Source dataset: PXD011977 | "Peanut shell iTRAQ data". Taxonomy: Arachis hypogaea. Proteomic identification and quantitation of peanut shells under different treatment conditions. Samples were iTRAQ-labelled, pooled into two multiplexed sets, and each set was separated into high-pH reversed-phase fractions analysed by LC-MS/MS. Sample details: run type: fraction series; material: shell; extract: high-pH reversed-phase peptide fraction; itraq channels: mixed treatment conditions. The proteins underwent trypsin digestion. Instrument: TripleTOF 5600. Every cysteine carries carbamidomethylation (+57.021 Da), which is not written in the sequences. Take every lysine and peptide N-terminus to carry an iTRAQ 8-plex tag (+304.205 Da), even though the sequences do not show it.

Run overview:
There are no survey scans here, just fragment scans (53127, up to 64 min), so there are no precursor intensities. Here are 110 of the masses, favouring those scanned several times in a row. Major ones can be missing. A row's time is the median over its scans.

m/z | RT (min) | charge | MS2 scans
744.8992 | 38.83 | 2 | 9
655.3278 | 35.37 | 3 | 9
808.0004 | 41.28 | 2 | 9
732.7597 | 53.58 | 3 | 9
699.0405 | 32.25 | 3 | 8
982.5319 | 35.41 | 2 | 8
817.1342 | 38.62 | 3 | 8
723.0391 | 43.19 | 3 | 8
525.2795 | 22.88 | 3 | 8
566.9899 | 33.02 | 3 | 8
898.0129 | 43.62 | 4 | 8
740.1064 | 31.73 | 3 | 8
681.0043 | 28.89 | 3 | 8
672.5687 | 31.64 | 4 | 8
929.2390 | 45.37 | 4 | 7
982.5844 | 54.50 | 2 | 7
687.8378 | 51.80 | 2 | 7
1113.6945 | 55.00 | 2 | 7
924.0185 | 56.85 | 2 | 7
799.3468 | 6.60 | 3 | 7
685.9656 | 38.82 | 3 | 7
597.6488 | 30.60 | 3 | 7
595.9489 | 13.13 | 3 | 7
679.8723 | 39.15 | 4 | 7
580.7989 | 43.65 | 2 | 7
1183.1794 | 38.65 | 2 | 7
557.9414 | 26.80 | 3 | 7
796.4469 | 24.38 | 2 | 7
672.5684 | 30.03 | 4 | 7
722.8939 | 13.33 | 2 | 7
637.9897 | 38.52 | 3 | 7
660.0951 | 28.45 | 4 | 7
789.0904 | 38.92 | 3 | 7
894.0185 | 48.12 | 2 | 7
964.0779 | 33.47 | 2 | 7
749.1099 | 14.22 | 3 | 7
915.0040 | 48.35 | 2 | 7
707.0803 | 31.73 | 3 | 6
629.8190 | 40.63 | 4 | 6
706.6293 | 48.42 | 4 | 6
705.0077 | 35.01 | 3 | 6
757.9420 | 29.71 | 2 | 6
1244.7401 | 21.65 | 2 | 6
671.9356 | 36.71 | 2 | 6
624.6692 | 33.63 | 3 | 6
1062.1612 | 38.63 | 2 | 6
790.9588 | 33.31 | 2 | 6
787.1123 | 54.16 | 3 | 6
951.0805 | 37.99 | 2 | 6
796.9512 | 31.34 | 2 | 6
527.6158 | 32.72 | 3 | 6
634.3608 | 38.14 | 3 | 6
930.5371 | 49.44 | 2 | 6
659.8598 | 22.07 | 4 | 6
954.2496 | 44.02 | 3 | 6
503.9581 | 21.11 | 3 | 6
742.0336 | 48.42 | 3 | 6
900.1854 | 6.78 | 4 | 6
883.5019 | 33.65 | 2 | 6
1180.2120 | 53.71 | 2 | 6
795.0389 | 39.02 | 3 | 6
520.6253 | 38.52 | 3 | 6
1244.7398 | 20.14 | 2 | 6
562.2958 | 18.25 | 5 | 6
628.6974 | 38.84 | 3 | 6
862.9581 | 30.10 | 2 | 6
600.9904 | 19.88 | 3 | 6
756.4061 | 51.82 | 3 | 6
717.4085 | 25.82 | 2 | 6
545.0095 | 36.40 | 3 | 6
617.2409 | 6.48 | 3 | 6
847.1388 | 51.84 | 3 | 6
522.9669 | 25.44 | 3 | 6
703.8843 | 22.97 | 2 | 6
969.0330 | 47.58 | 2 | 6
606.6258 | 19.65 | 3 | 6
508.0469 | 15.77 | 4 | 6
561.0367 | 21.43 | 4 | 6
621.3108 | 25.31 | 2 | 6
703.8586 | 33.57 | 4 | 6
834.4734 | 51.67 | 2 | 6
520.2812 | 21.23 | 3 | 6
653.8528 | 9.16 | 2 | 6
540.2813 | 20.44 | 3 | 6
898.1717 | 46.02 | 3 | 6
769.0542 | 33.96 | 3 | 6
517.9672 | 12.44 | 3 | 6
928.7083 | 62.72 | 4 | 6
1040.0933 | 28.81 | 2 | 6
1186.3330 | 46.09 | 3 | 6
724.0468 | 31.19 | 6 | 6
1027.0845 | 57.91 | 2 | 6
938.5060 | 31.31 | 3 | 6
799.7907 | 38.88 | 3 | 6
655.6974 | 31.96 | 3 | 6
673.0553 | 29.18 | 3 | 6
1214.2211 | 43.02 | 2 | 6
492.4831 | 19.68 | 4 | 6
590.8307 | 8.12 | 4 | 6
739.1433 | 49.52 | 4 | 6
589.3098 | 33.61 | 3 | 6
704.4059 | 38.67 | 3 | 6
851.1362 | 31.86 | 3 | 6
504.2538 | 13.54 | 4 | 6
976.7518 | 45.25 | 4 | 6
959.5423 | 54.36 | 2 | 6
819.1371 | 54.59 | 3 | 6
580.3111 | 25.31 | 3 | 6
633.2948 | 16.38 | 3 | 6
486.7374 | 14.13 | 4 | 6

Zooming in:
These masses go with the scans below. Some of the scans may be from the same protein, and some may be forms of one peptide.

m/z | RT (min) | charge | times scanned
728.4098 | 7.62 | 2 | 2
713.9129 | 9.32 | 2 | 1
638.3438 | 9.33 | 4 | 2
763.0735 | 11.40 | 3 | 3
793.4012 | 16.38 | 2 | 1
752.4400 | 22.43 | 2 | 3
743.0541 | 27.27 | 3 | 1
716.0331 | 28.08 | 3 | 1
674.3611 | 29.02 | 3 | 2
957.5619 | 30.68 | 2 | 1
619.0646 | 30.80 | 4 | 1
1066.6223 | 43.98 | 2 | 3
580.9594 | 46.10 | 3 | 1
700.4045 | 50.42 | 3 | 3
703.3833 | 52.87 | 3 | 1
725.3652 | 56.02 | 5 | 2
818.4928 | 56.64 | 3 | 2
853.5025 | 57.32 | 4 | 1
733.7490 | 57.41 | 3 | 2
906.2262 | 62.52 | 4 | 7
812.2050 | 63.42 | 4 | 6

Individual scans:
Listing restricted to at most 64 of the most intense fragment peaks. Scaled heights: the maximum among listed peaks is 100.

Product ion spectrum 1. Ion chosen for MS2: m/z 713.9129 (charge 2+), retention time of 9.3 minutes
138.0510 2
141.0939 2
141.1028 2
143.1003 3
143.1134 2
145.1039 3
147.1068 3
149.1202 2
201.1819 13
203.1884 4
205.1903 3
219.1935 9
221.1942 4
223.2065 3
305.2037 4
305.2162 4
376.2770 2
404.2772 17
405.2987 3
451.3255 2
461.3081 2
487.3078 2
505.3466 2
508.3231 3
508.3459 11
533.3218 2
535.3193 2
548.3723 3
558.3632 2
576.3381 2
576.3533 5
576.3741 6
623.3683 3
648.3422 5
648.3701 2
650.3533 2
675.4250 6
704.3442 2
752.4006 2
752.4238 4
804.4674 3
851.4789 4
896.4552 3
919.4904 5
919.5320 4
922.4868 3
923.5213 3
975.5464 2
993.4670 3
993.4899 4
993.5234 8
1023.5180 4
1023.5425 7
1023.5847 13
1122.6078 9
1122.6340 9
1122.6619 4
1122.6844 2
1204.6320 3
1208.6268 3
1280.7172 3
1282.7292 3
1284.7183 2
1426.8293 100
Best hit: VTAVEDGK - 0.98
Protein: Ara h 8 allergen isoform (Ahy_Scaffold6g108211, B0YIU5)
What each peak is: y1 (451.33); y2 (508.35); y3 (623.37); y4 (752.40); y5 (851.48); y7 (1023.54); b1 (404.28); b3 (576.37); b4 (675.43); b5 (804.47); b6 (919.49); b2-H2O (487.31); b3-H2O (558.36); a1 (376.28); a3 (548.37); precursor (1426.83)

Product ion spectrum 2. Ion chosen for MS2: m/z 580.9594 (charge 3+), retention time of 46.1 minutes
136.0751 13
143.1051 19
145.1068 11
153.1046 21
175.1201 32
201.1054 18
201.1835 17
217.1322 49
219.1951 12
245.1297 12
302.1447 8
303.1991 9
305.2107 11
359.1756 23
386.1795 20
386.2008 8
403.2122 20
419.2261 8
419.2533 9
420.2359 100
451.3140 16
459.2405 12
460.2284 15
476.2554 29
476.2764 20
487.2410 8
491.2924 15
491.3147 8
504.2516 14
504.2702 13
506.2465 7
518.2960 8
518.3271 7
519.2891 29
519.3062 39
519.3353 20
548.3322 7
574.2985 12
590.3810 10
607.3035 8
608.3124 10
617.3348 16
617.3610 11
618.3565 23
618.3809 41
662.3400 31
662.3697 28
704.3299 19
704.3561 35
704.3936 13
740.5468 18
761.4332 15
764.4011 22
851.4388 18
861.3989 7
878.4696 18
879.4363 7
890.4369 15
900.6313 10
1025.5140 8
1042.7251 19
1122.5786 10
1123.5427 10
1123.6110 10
Best hit: WGNVEFPMPFGR - 0.90
Protein: a variant or close relative of ATP citrate synthase (Ahy_A05g025243, A0A445D8E6)
What each peak is: y1 (175.12); y4 (476.26); y5 (607.30); y6 (704.36); y7 (851.44); b1 (491.29); b4 (761.43); y4-NH3 (459.24); cleaved tag (305.21)

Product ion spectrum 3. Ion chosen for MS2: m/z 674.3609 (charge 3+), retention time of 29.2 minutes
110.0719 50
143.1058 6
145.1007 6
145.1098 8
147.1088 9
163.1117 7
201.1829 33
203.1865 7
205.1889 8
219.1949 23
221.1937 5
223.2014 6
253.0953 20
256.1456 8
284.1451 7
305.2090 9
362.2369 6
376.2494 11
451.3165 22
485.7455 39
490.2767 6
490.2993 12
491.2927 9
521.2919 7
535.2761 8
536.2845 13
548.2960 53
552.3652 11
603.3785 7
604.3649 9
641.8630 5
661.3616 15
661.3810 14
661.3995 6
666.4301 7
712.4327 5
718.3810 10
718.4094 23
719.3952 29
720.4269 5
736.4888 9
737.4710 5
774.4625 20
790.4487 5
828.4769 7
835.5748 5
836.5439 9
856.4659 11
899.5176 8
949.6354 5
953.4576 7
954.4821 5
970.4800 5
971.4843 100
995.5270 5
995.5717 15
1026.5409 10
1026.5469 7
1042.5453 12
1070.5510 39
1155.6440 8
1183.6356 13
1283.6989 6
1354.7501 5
Best hit: GADILHDPWFNK - 0.99
Protein: Malic enzyme (Ahy_B02g058031, A0A445ADN6)
What each peak is: y1 (451.32); y3 (712.43); y5 (995.57); b1 (362.24); b3 (548.30); b4 (661.38); b5 (774.46); b7 (1026.55); imm(H) (110.07); cleaved tag (305.21)

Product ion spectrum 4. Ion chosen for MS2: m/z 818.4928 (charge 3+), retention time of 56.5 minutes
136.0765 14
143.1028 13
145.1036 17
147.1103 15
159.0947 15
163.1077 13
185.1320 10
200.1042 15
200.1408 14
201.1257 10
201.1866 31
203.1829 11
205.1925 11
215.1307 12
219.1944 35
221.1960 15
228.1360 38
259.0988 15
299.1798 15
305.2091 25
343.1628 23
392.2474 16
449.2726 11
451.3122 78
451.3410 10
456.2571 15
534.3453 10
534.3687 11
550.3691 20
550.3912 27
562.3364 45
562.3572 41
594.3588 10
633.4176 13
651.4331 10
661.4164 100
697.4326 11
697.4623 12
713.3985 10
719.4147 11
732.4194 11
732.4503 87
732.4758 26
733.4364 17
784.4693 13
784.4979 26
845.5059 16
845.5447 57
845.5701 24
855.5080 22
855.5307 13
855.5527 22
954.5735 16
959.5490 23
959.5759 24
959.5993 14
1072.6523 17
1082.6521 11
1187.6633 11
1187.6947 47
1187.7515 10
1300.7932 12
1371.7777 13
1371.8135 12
Best hit: SGLVALNLDLAQVASFVK - 0.99
Protein: ATP citrate synthase (Ahy_A05g025243, A0A445D8E6)
What each peak is: y1 (451.31); y2 (550.39); y3 (697.46); y4 (784.50); y5 (855.53); y6 (954.57); y7 (1082.65); b1 (392.25); b2 (449.27); b3 (562.36); b4 (661.42); b5 (732.45); b6 (845.54); b7 (959.58); b8 (1072.65); b9 (1187.69); b10 (1300.79); b11 (1371.81); a3 (534.35); internal AQ (200.10); internal LN-CO (200.14); internal LN (228.14); internal NLD (343.16)

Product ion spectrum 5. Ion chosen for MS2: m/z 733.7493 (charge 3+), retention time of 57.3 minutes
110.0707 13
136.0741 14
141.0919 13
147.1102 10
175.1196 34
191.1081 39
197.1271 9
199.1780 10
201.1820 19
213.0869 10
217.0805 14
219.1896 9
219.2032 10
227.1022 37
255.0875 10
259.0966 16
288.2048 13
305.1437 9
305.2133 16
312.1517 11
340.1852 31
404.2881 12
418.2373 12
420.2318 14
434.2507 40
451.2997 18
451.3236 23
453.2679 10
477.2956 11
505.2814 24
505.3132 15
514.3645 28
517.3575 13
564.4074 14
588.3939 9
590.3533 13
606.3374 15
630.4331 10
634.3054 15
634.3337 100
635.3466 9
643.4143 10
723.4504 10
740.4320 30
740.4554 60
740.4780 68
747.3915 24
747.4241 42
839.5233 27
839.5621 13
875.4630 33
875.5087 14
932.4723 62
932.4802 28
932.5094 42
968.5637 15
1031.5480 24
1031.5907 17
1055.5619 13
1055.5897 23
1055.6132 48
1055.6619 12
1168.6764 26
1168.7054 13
Best hit: EAEIQGVISEVPEIILR - 0.99
Protein: CCR4-NOT transcription complex subunit (Ahy_A02g009473, A0A445EHC9)
What each peak is: y1 (175.12); y2 (288.20); y4 (514.36); y5 (643.41); y6 (740.46); y7 (839.52); y8 (968.56); y9 (1055.61); y10 (1168.71); b1 (434.25); b3 (634.33); b4 (747.42); b5 (875.46); b6 (932.51); b7 (1031.55); y6-NH3 (723.45); a2 (477.30); a3 (606.34); internal VP (197.13); internal SE (217.08); internal PE (227.10); internal PEI (340.19); internal PEII (453.27); cleaved tag (305.21)

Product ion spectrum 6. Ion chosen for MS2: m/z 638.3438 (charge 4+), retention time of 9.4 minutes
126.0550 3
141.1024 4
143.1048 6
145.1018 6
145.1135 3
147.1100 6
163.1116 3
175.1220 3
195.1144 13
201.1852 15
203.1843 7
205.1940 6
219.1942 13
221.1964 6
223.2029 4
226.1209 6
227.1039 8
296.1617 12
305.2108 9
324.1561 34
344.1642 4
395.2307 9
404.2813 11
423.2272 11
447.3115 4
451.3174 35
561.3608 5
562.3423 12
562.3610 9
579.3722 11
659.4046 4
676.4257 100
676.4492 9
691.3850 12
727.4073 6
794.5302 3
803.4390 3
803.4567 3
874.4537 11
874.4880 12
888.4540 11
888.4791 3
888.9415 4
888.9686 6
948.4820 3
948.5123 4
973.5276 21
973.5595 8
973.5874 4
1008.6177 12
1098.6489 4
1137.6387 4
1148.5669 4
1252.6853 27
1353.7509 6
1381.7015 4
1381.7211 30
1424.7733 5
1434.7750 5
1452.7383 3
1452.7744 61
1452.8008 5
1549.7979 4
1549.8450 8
Best hit: GKVDEDEAPPEVPQK - 0.99
Protein: ABC transporter domain-containing protein (Ahy_B01g054655, A0A445AU38)
What each peak is: y1 (451.32); y2 (579.37); y3 (676.43); y7 (1098.65); b2 (794.53); b3++ (447.31); b4 (1008.62); b6 (1252.69); b7 (1381.72); b7++ (691.39); b8 (1452.77); b9 (1549.85); b11++ (888.48); y2-H2O (561.36); y2-NH3 (562.34); y3-NH3 (659.40); b8-H2O (1434.78); a7 (1353.75); a8 (1424.77); internal PE (227.10); internal PPE (324.16); cleaved tag (305.21)

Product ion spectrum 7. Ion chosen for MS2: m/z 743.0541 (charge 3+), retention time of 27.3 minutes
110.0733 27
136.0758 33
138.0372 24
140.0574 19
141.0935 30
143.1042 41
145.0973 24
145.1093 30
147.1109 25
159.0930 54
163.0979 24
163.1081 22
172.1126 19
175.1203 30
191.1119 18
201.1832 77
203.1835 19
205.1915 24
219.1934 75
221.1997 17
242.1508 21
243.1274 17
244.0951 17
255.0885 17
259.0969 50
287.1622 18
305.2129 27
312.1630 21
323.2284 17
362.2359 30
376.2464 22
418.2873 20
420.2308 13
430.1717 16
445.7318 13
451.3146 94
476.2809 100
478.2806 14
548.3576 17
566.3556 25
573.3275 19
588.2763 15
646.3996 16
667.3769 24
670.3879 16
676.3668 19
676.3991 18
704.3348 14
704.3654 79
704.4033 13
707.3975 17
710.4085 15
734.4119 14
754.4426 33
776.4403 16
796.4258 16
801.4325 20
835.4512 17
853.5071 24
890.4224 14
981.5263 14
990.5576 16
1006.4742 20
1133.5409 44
Best hit: GNPMWN[Deamidated]QLQVSTDK - 0.75 or GNPMWNQ[Deamidated]LQVSTDK - 0.25
The doubt is over which residue is modified.
Protein: Aconitate hydratase (Ahy_A03g015651, A0A445E1C3)
What each peak is under the best match: y1 (451.31); y2 (566.36); y4 (754.44); y5 (853.51); b1 (362.24); b2 (476.28); b3 (573.33); b4 (704.37); b7 (1133.54); internal WN[Deamidated]Q (430.17); imm(W) (159.09); cleaved tag (305.21)

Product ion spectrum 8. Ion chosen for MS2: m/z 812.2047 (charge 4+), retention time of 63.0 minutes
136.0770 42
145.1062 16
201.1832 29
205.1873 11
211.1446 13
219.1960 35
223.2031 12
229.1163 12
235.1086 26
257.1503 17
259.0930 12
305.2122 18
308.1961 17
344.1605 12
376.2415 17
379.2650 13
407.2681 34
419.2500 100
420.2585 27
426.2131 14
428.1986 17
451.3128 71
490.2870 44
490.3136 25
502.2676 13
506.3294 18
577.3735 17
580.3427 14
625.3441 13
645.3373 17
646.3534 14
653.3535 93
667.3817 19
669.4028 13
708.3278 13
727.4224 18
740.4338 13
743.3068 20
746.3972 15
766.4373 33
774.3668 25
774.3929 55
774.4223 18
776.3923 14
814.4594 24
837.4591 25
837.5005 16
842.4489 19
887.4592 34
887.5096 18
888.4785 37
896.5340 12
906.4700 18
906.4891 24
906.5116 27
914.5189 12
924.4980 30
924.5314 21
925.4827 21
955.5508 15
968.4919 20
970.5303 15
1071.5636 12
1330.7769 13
Best hit: ANYLASPPLVVAYALAGTVDIDFEK - 0.90
Protein: Aconitate hydratase (Ahy_A03g015651, A0A445E1C3)
What each peak is: y1 (451.31); y3 (727.42); y4 (842.45); y5 (955.55); b1 (376.24); b2 (490.29); b3 (653.35); b4 (766.44); b5 (837.46); b6 (924.50); b10 (1330.78); b6-H2O (906.49); a3 (625.34); internal PPL (308.20); internal PPLVV (506.33); imm(Y) (136.08); cleaved tag (305.21)

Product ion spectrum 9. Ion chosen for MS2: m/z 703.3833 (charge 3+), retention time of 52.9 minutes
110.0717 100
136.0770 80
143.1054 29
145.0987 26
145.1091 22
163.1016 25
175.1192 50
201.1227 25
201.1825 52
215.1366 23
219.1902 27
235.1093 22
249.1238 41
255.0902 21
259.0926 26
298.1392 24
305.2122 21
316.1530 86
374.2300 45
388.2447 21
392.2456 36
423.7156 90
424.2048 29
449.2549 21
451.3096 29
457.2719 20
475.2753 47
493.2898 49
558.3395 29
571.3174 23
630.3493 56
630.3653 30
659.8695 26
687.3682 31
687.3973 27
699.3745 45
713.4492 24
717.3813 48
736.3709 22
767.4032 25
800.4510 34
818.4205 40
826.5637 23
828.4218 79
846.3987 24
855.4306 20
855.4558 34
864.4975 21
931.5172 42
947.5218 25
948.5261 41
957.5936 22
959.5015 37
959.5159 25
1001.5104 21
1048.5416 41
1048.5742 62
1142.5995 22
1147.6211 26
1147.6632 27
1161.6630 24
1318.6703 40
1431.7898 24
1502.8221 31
Best hit: STHSEIVTFIEQALAR as its M+2 isotope - 0.99
Protein: CCR4-NOT transcription complex subunit (Ahy_A02g009473, A0A445EHC9)
What each peak is: y1 (175.12); y5 (558.34); y6 (687.37); y7 (800.45); y8 (947.52); y9 (1048.57); y10 (1147.66); b1 (392.25); b2 (493.29); b3 (630.35); b4 (717.38); b5++ (423.72); b6 (959.52); b2-H2O (475.28); b4-H2O (699.37); b5-H2O (828.42); b8-H2O++ (571.32); a6 (931.52); imm(H) (110.07); cleaved tag (305.21); y8 M+1 (948.53)

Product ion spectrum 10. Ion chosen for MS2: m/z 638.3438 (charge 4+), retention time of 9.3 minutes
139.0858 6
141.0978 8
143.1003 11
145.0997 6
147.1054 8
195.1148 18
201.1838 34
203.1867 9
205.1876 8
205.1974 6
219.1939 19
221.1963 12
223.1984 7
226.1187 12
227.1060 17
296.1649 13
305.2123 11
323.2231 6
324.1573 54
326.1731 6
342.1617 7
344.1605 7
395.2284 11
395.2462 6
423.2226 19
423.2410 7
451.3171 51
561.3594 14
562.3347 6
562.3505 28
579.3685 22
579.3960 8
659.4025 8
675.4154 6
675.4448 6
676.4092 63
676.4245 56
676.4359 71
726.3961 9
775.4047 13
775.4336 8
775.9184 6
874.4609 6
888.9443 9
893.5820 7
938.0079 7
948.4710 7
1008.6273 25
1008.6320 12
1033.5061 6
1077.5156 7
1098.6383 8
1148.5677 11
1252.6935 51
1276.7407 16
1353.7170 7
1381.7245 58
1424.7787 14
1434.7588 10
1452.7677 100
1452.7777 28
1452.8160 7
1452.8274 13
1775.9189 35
Same precursor as scan 6 and at about the same time. Recurring here: that scan's b4, b6, b7, b8, y1, y2, y3 and y7.
Best hit: GKVDEDEAPPEVPQK - 0.99
Protein: ABC transporter domain-containing protein (Ahy_B01g054655, A0A445AU38)
What each peak is: y1 (451.32); y2 (579.37); y3 (676.42); y7 (1098.64); b4 (1008.63); b6 (1252.69); b7 (1381.72); b8 (1452.78); b9++ (775.43); b11 (1775.92); b12++ (938.01); y2-H2O (561.36); y2-NH3 (562.35); y3-NH3 (659.40); b8-H2O (1434.76); a8 (1424.78); internal PPEV (423.22); cleaved tag (305.21)

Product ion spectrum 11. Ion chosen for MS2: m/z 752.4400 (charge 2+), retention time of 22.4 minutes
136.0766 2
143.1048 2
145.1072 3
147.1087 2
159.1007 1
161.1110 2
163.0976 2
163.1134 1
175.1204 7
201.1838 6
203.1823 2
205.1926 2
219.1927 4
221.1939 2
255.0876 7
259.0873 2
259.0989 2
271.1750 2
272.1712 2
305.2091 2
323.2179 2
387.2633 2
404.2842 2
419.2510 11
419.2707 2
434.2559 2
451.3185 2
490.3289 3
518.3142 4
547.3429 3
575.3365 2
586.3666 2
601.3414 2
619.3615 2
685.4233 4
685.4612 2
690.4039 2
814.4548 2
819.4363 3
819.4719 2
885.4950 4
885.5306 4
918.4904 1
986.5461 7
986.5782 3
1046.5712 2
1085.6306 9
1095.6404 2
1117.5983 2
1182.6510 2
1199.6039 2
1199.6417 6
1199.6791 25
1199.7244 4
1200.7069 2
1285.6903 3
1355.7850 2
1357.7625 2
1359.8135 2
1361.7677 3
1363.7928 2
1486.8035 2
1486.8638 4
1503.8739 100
Best hit: NVTAEVGAAVLR - 0.99
Protein: Malic enzyme (Ahy_B02g058031, A0A445ADN6)
What each peak is: y1 (175.12); y3 (387.26); y6 (586.37); y7 (685.42); y9 (885.53); y10 (986.58); y11 (1085.63); b1 (419.25); b2 (518.31); b3 (619.36); b4 (690.40); b5 (819.44); b8 (1046.57); b9 (1117.60); y2-NH3 (271.18); y9-H2O++ (434.26); b10-NH3 (1199.64); a2 (490.33); precursor (1503.87); cleaved tag (305.21)

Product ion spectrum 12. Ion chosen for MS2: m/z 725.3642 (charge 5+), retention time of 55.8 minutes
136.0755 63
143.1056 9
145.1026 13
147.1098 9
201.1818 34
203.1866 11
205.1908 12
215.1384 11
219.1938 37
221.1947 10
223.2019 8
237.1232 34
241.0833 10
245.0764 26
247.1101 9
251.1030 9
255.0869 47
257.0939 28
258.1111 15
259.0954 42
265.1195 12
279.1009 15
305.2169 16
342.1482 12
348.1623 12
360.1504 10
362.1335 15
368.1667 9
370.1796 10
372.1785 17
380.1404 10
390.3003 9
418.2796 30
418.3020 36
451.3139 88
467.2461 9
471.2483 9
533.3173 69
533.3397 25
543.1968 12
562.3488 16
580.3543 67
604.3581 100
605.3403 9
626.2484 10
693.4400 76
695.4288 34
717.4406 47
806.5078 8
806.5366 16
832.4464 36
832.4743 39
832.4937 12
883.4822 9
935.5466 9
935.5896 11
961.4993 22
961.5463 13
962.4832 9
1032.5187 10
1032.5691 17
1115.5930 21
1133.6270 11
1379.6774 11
Best hit: IDAIDEATYTYDYTISGGTGFQEILEK as its M+1 isotope - 0.70 or IDAIDEATYTYDYTISGGTGFQ[Deamidated]EILEK - 0.15
A deamidated peptide is hard to tell from a heavier isotope of the unmodified one.
Protein: Ara h 8 allergen isoform (Ahy_Scaffold6g108211, B0YIU5)
What each peak is under the best match: y1 (451.31); y2 (580.35); y3 (693.44); y4 (806.54); y5 (935.59); b1 (418.30); b2 (533.32); b3 (604.36); b4 (717.44); b5 (832.47); b6 (961.50); b7 (1032.57); y2-H2O (562.35); y14-H2O++ (883.48); b8-H2O (1115.59); b10-H2O (1379.68); a1 (390.30); internal TI (215.14); internal TY-CO (237.12); internal DE (245.08); internal TY (265.12); internal TYD-H2O (362.13); internal TYD (380.14); imm(Y) (136.08)

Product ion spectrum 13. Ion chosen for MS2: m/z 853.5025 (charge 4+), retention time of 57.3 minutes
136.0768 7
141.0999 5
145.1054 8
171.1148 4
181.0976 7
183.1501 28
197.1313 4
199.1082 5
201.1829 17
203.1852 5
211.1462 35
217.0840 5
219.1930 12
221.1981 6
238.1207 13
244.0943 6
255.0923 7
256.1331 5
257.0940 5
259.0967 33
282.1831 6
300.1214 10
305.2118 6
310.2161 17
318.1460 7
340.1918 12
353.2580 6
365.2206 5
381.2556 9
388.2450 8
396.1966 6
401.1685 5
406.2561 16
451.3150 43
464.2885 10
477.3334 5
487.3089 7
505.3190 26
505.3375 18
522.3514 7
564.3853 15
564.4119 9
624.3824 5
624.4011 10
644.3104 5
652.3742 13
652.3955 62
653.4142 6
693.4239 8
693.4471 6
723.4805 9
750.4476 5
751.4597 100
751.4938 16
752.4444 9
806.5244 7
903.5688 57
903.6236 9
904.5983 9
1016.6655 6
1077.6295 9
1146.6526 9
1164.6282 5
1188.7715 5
Best hit: TVFVPTGASFTSETIAPLVATLPLEIK - 0.90
Protein: ATP citrate synthase (Ahy_A05g025243, A0A445D8E6)
What each peak is: y1 (451.32); y2 (564.41); y3 (693.45); y4 (806.52); y5 (903.57); y6 (1016.67); y8 (1188.77); b1 (406.26); b2 (505.34); b3 (652.40); b4 (751.46); b8 (1077.63); b2-H2O (487.31); b9-H2O (1146.65); a2 (477.33); a3 (624.40); internal PT-H2O (181.10); internal PT (199.11); internal IAP (282.18); cleaved tag (305.21)

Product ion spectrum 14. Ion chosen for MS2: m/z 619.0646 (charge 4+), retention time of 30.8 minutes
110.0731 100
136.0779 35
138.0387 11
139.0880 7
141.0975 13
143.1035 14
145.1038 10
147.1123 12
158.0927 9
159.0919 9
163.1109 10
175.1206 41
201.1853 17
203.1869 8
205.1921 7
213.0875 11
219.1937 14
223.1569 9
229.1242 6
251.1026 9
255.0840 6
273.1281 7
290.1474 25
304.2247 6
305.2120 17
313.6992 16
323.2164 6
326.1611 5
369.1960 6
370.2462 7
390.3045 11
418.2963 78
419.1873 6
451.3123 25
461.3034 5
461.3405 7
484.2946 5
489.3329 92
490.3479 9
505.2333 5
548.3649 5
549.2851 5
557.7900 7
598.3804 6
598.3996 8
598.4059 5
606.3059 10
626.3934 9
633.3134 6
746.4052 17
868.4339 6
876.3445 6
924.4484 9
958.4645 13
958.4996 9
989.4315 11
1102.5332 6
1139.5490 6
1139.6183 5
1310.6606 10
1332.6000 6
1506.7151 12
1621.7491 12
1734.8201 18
Best hit: IAHLLDYNDRPDLTIEDR - 0.99
Protein: phosphoenolpyruvate carboxylase (Ahy_A09g041379, A0A445BCL2)
What each peak is: y1 (175.12); y2 (290.15); y3 (419.19); y5 (633.31); y6 (746.41); y8 (958.50); y9++ (557.79); y12 (1506.72); y13 (1621.75); y14 (1734.82); y15++ (924.45); b1 (418.30); b2 (489.33); b3 (626.39); b3++ (313.70); b4++ (370.25); b6++ (484.29); y1-NH3 (158.09); y9-NH3++ (549.29); y10-H2O++ (606.31); a1 (390.30); a2 (461.34); a3 (598.40); internal PD (213.09); imm(H) (110.07); imm(Y) (136.08); cleaved tag (305.21)

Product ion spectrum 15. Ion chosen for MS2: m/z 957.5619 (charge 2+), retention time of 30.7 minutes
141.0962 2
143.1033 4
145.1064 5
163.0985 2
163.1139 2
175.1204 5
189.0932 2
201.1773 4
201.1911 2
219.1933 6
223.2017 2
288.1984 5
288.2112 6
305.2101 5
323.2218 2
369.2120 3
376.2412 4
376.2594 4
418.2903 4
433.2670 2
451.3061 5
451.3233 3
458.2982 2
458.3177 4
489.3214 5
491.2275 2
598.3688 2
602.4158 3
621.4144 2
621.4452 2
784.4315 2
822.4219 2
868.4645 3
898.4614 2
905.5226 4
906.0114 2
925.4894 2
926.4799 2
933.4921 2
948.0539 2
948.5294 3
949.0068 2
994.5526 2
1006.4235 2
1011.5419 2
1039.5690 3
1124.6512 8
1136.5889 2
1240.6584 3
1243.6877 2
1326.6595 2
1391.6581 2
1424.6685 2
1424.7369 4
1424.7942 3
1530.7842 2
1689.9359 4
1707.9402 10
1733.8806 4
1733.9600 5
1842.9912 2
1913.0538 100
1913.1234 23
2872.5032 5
Best hit: LLAYNDAIN[Deamidated]GLK - 0.20 or LLAYNDAINGLK as its M+1 isotope - 0.05
A deamidated peptide is hard to tell from a heavier isotope of the unmodified one.
Protein: CCR4-NOT transcription complex subunit (Ahy_A02g009473, A0A445EHC9), if the peptide is right
What each peak is under the best match: y1 (451.32); y3 (621.41); b1 (418.29); b3 (602.42); b6 (994.55); cleaved tag (305.21)

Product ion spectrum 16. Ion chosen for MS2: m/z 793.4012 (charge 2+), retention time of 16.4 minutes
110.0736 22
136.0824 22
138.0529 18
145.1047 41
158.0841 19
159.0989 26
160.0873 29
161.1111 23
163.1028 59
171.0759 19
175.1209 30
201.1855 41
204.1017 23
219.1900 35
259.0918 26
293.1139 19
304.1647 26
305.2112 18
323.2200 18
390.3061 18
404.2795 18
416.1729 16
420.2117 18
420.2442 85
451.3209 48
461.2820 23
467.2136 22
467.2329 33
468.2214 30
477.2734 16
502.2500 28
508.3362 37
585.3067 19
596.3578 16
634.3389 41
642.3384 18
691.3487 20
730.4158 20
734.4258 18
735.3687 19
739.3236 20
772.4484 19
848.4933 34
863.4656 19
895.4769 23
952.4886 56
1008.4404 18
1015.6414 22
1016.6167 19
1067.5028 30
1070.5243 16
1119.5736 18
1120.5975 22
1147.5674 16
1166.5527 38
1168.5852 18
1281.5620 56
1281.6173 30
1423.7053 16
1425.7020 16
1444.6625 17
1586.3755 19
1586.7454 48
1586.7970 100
Best hit: DVDTLGVN[Deamidated]YER - 0.95
Protein: glutamate--tRNA ligase (Ahy_A09g045063, A0A445BLF5)
What each peak is: y1 (175.12); y2 (304.16); y3 (467.23); y8 (952.49); y9 (1067.50); y10 (1166.55); b1 (420.24); b3 (634.34); b4 (735.37); b8 (1119.57); y8-NH3++ (468.22)

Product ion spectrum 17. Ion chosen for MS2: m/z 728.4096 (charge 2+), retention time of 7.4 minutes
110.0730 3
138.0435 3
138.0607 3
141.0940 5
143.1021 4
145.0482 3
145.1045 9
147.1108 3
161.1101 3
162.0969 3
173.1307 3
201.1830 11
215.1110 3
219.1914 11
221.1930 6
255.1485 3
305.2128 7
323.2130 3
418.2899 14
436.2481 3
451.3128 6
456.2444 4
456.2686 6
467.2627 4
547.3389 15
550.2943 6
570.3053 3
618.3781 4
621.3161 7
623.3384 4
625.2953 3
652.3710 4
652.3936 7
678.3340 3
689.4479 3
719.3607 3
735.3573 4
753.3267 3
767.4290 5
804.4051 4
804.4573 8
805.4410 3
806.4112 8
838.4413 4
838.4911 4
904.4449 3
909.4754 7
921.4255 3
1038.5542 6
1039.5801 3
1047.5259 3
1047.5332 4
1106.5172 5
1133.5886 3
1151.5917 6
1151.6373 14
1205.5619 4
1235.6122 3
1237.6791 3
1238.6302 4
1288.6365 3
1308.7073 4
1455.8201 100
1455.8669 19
Best hit: LEAADGGSK - 0.90
Protein: Ara h 8 allergen isoform (Ahy_Scaffold6g108211, B0YIU5)
What each peak is: y1 (451.31); y4 (652.39); y5 (767.43); y6 (838.44); y8 (1038.55); b1 (418.29); b2 (547.34); b3 (618.38); precursor (1455.82); cleaved tag (305.21)

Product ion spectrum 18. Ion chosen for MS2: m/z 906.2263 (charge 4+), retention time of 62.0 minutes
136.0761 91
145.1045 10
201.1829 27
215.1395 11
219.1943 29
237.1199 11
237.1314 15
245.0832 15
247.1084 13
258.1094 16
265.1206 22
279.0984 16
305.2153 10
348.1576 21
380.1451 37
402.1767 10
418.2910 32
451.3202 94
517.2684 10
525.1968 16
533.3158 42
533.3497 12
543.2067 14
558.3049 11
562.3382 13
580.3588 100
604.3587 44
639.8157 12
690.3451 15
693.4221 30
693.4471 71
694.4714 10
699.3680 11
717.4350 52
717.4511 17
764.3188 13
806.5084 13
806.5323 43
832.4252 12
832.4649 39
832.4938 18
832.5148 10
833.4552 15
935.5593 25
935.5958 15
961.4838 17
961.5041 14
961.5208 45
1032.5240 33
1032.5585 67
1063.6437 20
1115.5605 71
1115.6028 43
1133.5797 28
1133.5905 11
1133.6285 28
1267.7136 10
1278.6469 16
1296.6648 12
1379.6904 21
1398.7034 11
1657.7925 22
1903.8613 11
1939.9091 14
Best hit: IDAIDEATYTYDYTISGGTGFQEILEK - 0.99
Protein: Ara h 8 allergen isoform (Ahy_Scaffold6g108211, B0YIU5)
What each peak is: y1 (451.32); y2 (580.36); y3 (693.45); y4 (806.53); y5 (935.56); y6 (1063.64); y8 (1267.71); b1 (418.29); b2 (533.32); b3 (604.36); b4 (717.45); b5 (832.46); b6 (961.52); b7 (1032.56); b8 (1133.59); b9 (1296.66); b14 (1939.91); y13-NH3++ (833.46); b8-H2O (1115.60); b9-H2O (1278.65); b10-H2O (1379.69); b12-H2O (1657.79); internal TI (215.14); internal QE (258.11); internal YD (279.10); internal TYD (380.15); internal YTYD (543.21); imm(Y) (136.08)

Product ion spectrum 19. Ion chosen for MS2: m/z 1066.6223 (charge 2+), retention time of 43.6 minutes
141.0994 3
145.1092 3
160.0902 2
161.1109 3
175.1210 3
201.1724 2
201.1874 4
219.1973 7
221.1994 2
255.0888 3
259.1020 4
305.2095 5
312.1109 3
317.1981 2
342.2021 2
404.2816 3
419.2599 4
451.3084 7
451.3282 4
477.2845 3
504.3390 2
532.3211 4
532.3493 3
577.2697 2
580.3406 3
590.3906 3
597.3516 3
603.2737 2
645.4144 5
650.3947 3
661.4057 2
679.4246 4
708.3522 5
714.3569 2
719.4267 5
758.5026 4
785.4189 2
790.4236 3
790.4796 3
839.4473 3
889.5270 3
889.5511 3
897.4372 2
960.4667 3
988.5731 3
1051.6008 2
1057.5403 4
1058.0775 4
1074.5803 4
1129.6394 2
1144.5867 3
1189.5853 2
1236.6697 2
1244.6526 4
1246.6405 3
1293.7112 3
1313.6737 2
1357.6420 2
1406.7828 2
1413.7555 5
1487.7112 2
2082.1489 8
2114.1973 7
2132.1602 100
Best hit: TALEAVVSANEELVQVR - 0.90
Protein: a variant or close relative of ABC transporter domain-containing protein (Ahy_B01g054655, A0A445AU38)
What each peak is: y1 (175.12); y10 (1144.59); y13 (1413.76); b3 (590.39); b4 (719.43); b6 (889.53); precursor-NH3++ (1058.08)

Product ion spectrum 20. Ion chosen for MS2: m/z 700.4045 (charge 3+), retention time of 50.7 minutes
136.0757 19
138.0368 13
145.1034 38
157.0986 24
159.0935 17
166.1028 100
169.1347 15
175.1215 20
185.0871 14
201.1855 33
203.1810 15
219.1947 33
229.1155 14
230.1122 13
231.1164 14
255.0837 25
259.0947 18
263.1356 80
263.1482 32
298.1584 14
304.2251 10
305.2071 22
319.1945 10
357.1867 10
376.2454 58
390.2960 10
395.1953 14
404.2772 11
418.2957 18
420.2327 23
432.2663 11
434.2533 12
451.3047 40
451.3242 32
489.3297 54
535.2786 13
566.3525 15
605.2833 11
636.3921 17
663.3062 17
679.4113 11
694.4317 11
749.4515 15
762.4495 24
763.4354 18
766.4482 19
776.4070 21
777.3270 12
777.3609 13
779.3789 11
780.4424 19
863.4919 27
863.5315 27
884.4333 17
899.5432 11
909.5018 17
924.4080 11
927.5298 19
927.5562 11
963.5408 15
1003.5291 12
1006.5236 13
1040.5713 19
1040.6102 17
Best hit: ALFGSFLPVPSLDK - 0.99
Protein: urease (Ahy_A10g050566, A0A445B9Q6)
What each peak is: y1 (451.32); y2 (566.35); y4 (766.45); y5++ (432.27); b1 (376.25); b2 (489.33); b3 (636.39); b5 (780.44); b6 (927.53); b7 (1040.61); b5-H2O (762.45); b6-H2O (909.50)

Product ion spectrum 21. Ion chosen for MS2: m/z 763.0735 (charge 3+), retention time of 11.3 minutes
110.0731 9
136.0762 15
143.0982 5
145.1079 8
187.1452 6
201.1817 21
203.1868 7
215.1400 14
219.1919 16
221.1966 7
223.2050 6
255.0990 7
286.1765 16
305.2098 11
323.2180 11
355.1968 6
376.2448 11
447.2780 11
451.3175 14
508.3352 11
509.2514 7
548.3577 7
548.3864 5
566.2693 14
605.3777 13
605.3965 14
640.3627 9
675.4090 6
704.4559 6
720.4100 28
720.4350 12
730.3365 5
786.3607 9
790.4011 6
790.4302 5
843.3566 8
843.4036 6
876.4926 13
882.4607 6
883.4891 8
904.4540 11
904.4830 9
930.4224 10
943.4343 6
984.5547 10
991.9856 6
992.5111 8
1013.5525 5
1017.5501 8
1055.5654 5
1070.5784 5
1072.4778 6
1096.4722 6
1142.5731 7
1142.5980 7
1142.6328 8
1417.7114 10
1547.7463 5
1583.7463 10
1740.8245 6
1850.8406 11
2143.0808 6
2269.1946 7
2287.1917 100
Best hit: AAVEDNLAEGHGDVGPK - 0.99
Protein: Malic enzyme (Ahy_B02g058031, A0A445ADN6)
What each peak is: y1 (451.32); y2 (548.36); y3 (605.40); y4 (704.46); y6 (876.49); y7 (1013.55); y8 (1070.58); b1 (376.24); b2 (447.28); b4 (675.41); b5 (790.43); b6 (904.45); b7 (1017.55); b13 (1583.75); precursor (2287.19); imm(H) (110.07); cleaved tag (305.21)

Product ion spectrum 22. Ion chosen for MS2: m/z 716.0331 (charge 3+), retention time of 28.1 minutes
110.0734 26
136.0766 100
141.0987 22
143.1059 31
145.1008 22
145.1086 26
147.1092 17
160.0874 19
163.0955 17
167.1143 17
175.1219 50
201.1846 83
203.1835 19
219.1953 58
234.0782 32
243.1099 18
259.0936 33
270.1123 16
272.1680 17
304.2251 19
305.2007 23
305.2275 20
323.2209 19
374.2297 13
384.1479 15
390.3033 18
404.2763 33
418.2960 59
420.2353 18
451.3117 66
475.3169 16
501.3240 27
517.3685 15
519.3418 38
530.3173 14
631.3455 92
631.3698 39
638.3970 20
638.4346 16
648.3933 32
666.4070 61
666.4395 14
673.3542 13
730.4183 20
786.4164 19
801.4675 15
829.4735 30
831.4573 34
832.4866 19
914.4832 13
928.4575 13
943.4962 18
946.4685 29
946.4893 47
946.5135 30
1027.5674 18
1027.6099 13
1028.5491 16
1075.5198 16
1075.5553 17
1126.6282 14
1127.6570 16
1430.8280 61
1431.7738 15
Best hit: LTFYNQEDTVTNQLR - 0.99
Protein: PI-PLC X domain-containing protein (Ahy_A01g003646, A0A445ETH0)
What each peak is: y1 (175.12); y5 (631.35); y6 (730.42); y7 (831.46); y8 (946.49); y9 (1075.56); b1 (418.30); b2 (519.34); b3 (666.41); b4 (829.47); b2-H2O (501.32); b3-H2O (648.39); a1 (390.30); imm(Y) (136.08)

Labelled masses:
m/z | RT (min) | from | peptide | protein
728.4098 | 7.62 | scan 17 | LEAADGGSK | Ara h 8 allergen isoform (B0YIU5)
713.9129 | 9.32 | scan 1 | VTAVEDGK | Ara h 8 allergen isoform (B0YIU5)
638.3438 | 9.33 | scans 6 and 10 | GKVDEDEAPPEVPQK | ABC transporter domain-containing protein (A0A445AU38)
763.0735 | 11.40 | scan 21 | AAVEDNLAEGHGDVGPK | Malic enzyme (A0A445ADN6)
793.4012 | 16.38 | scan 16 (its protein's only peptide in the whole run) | DVDTLGVN[Deamidated]YER | glutamate--tRNA ligase (A0A445BLF5) (rests on one peptide)
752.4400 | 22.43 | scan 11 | NVTAEVGAAVLR | Malic enzyme (A0A445ADN6)
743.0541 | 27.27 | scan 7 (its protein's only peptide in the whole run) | GNPMWN[Deamidated]QLQVSTDK (site uncertain) | Aconitate hydratase (A0A445E1C3) (rests on one peptide)
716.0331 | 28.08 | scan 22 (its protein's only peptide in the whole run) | LTFYNQEDTVTNQLR | PI-PLC X domain-containing protein (A0A445ETH0) (rests on one peptide)
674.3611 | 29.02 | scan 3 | GADILHDPWFNK | Malic enzyme (A0A445ADN6)
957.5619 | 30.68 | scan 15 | LLAYNDAIN[Deamidated]GLK (only a guess) | CCR4-NOT transcription complex subunit (A0A445EHC9), if the peptide is right
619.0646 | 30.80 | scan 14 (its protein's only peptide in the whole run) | IAHLLDYNDRPDLTIEDR | phosphoenolpyruvate carboxylase (A0A445BCL2) (rests on one peptide)
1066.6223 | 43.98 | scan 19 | TALEAVVSANEELVQVR | a variant or close relative of ABC transporter domain-containing protein (A0A445AU38)
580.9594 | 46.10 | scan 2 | WGNVEFPMPFGR | a variant or close relative of ATP citrate synthase (A0A445D8E6)
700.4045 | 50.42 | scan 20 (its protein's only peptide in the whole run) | ALFGSFLPVPSLDK | urease (A0A445B9Q6) (rests on one peptide)
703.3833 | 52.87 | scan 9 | STHSEIVTFIEQALAR as its M+2 isotope | CCR4-NOT transcription complex subunit (A0A445EHC9)
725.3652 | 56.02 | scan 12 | IDAIDEATYTYDYTISGGTGFQEILEK as its M+1 isotope (uncertain) | Ara h 8 allergen isoform (B0YIU5)
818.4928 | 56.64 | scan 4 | SGLVALNLDLAQVASFVK | ATP citrate synthase (A0A445D8E6)
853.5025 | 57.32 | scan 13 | TVFVPTGASFTSETIAPLVATLPLEIK | ATP citrate synthase (A0A445D8E6)
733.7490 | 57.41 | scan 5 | EAEIQGVISEVPEIILR | CCR4-NOT transcription complex subunit (A0A445EHC9)
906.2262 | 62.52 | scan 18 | IDAIDEATYTYDYTISGGTGFQEILEK | Ara h 8 allergen isoform (B0YIU5)
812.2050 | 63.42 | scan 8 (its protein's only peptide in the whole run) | ANYLASPPLVVAYALAGTVDIDFEK | Aconitate hydratase (A0A445E1C3) (rests on one peptide)

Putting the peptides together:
- Scans 1, 12, 17 and 18: 3 peptides of Ara h 8 allergen isoform (Ahy_Scaffold6g108211, B0YIU5). These scans cover residues 56-63, 71-97 and 104-112 of its 153 residues.
- Scans 2, 4 and 13: 3 peptides of ATP citrate synthase (Ahy_A05g025243, A0A445D8E6) or of its close relatives.
- Scans 3, 11 and 21: 3 peptides of Malic enzyme (Ahy_B02g058031, A0A445ADN6). These scans cover residues 33-44 and 546-574 of its 604 residues.
- Scans 5 and 9: 2 peptides of CCR4-NOT transcription complex subunit (Ahy_A02g009473, A0A445EHC9). These scans cover residues 818-833 and 1667-1683 of its 2411 residues. Scan 15 may belong here too.
- Scans 6, 10 and 19: 2 peptides of ABC transporter domain-containing protein (Ahy_B01g054655, A0A445AU38) or of its close relatives.
- Scans 7 and 8: 2 peptides of Aconitate hydratase (Ahy_A03g015651, A0A445E1C3). These scans cover residues 640-664 and 711-724 of its 986 residues.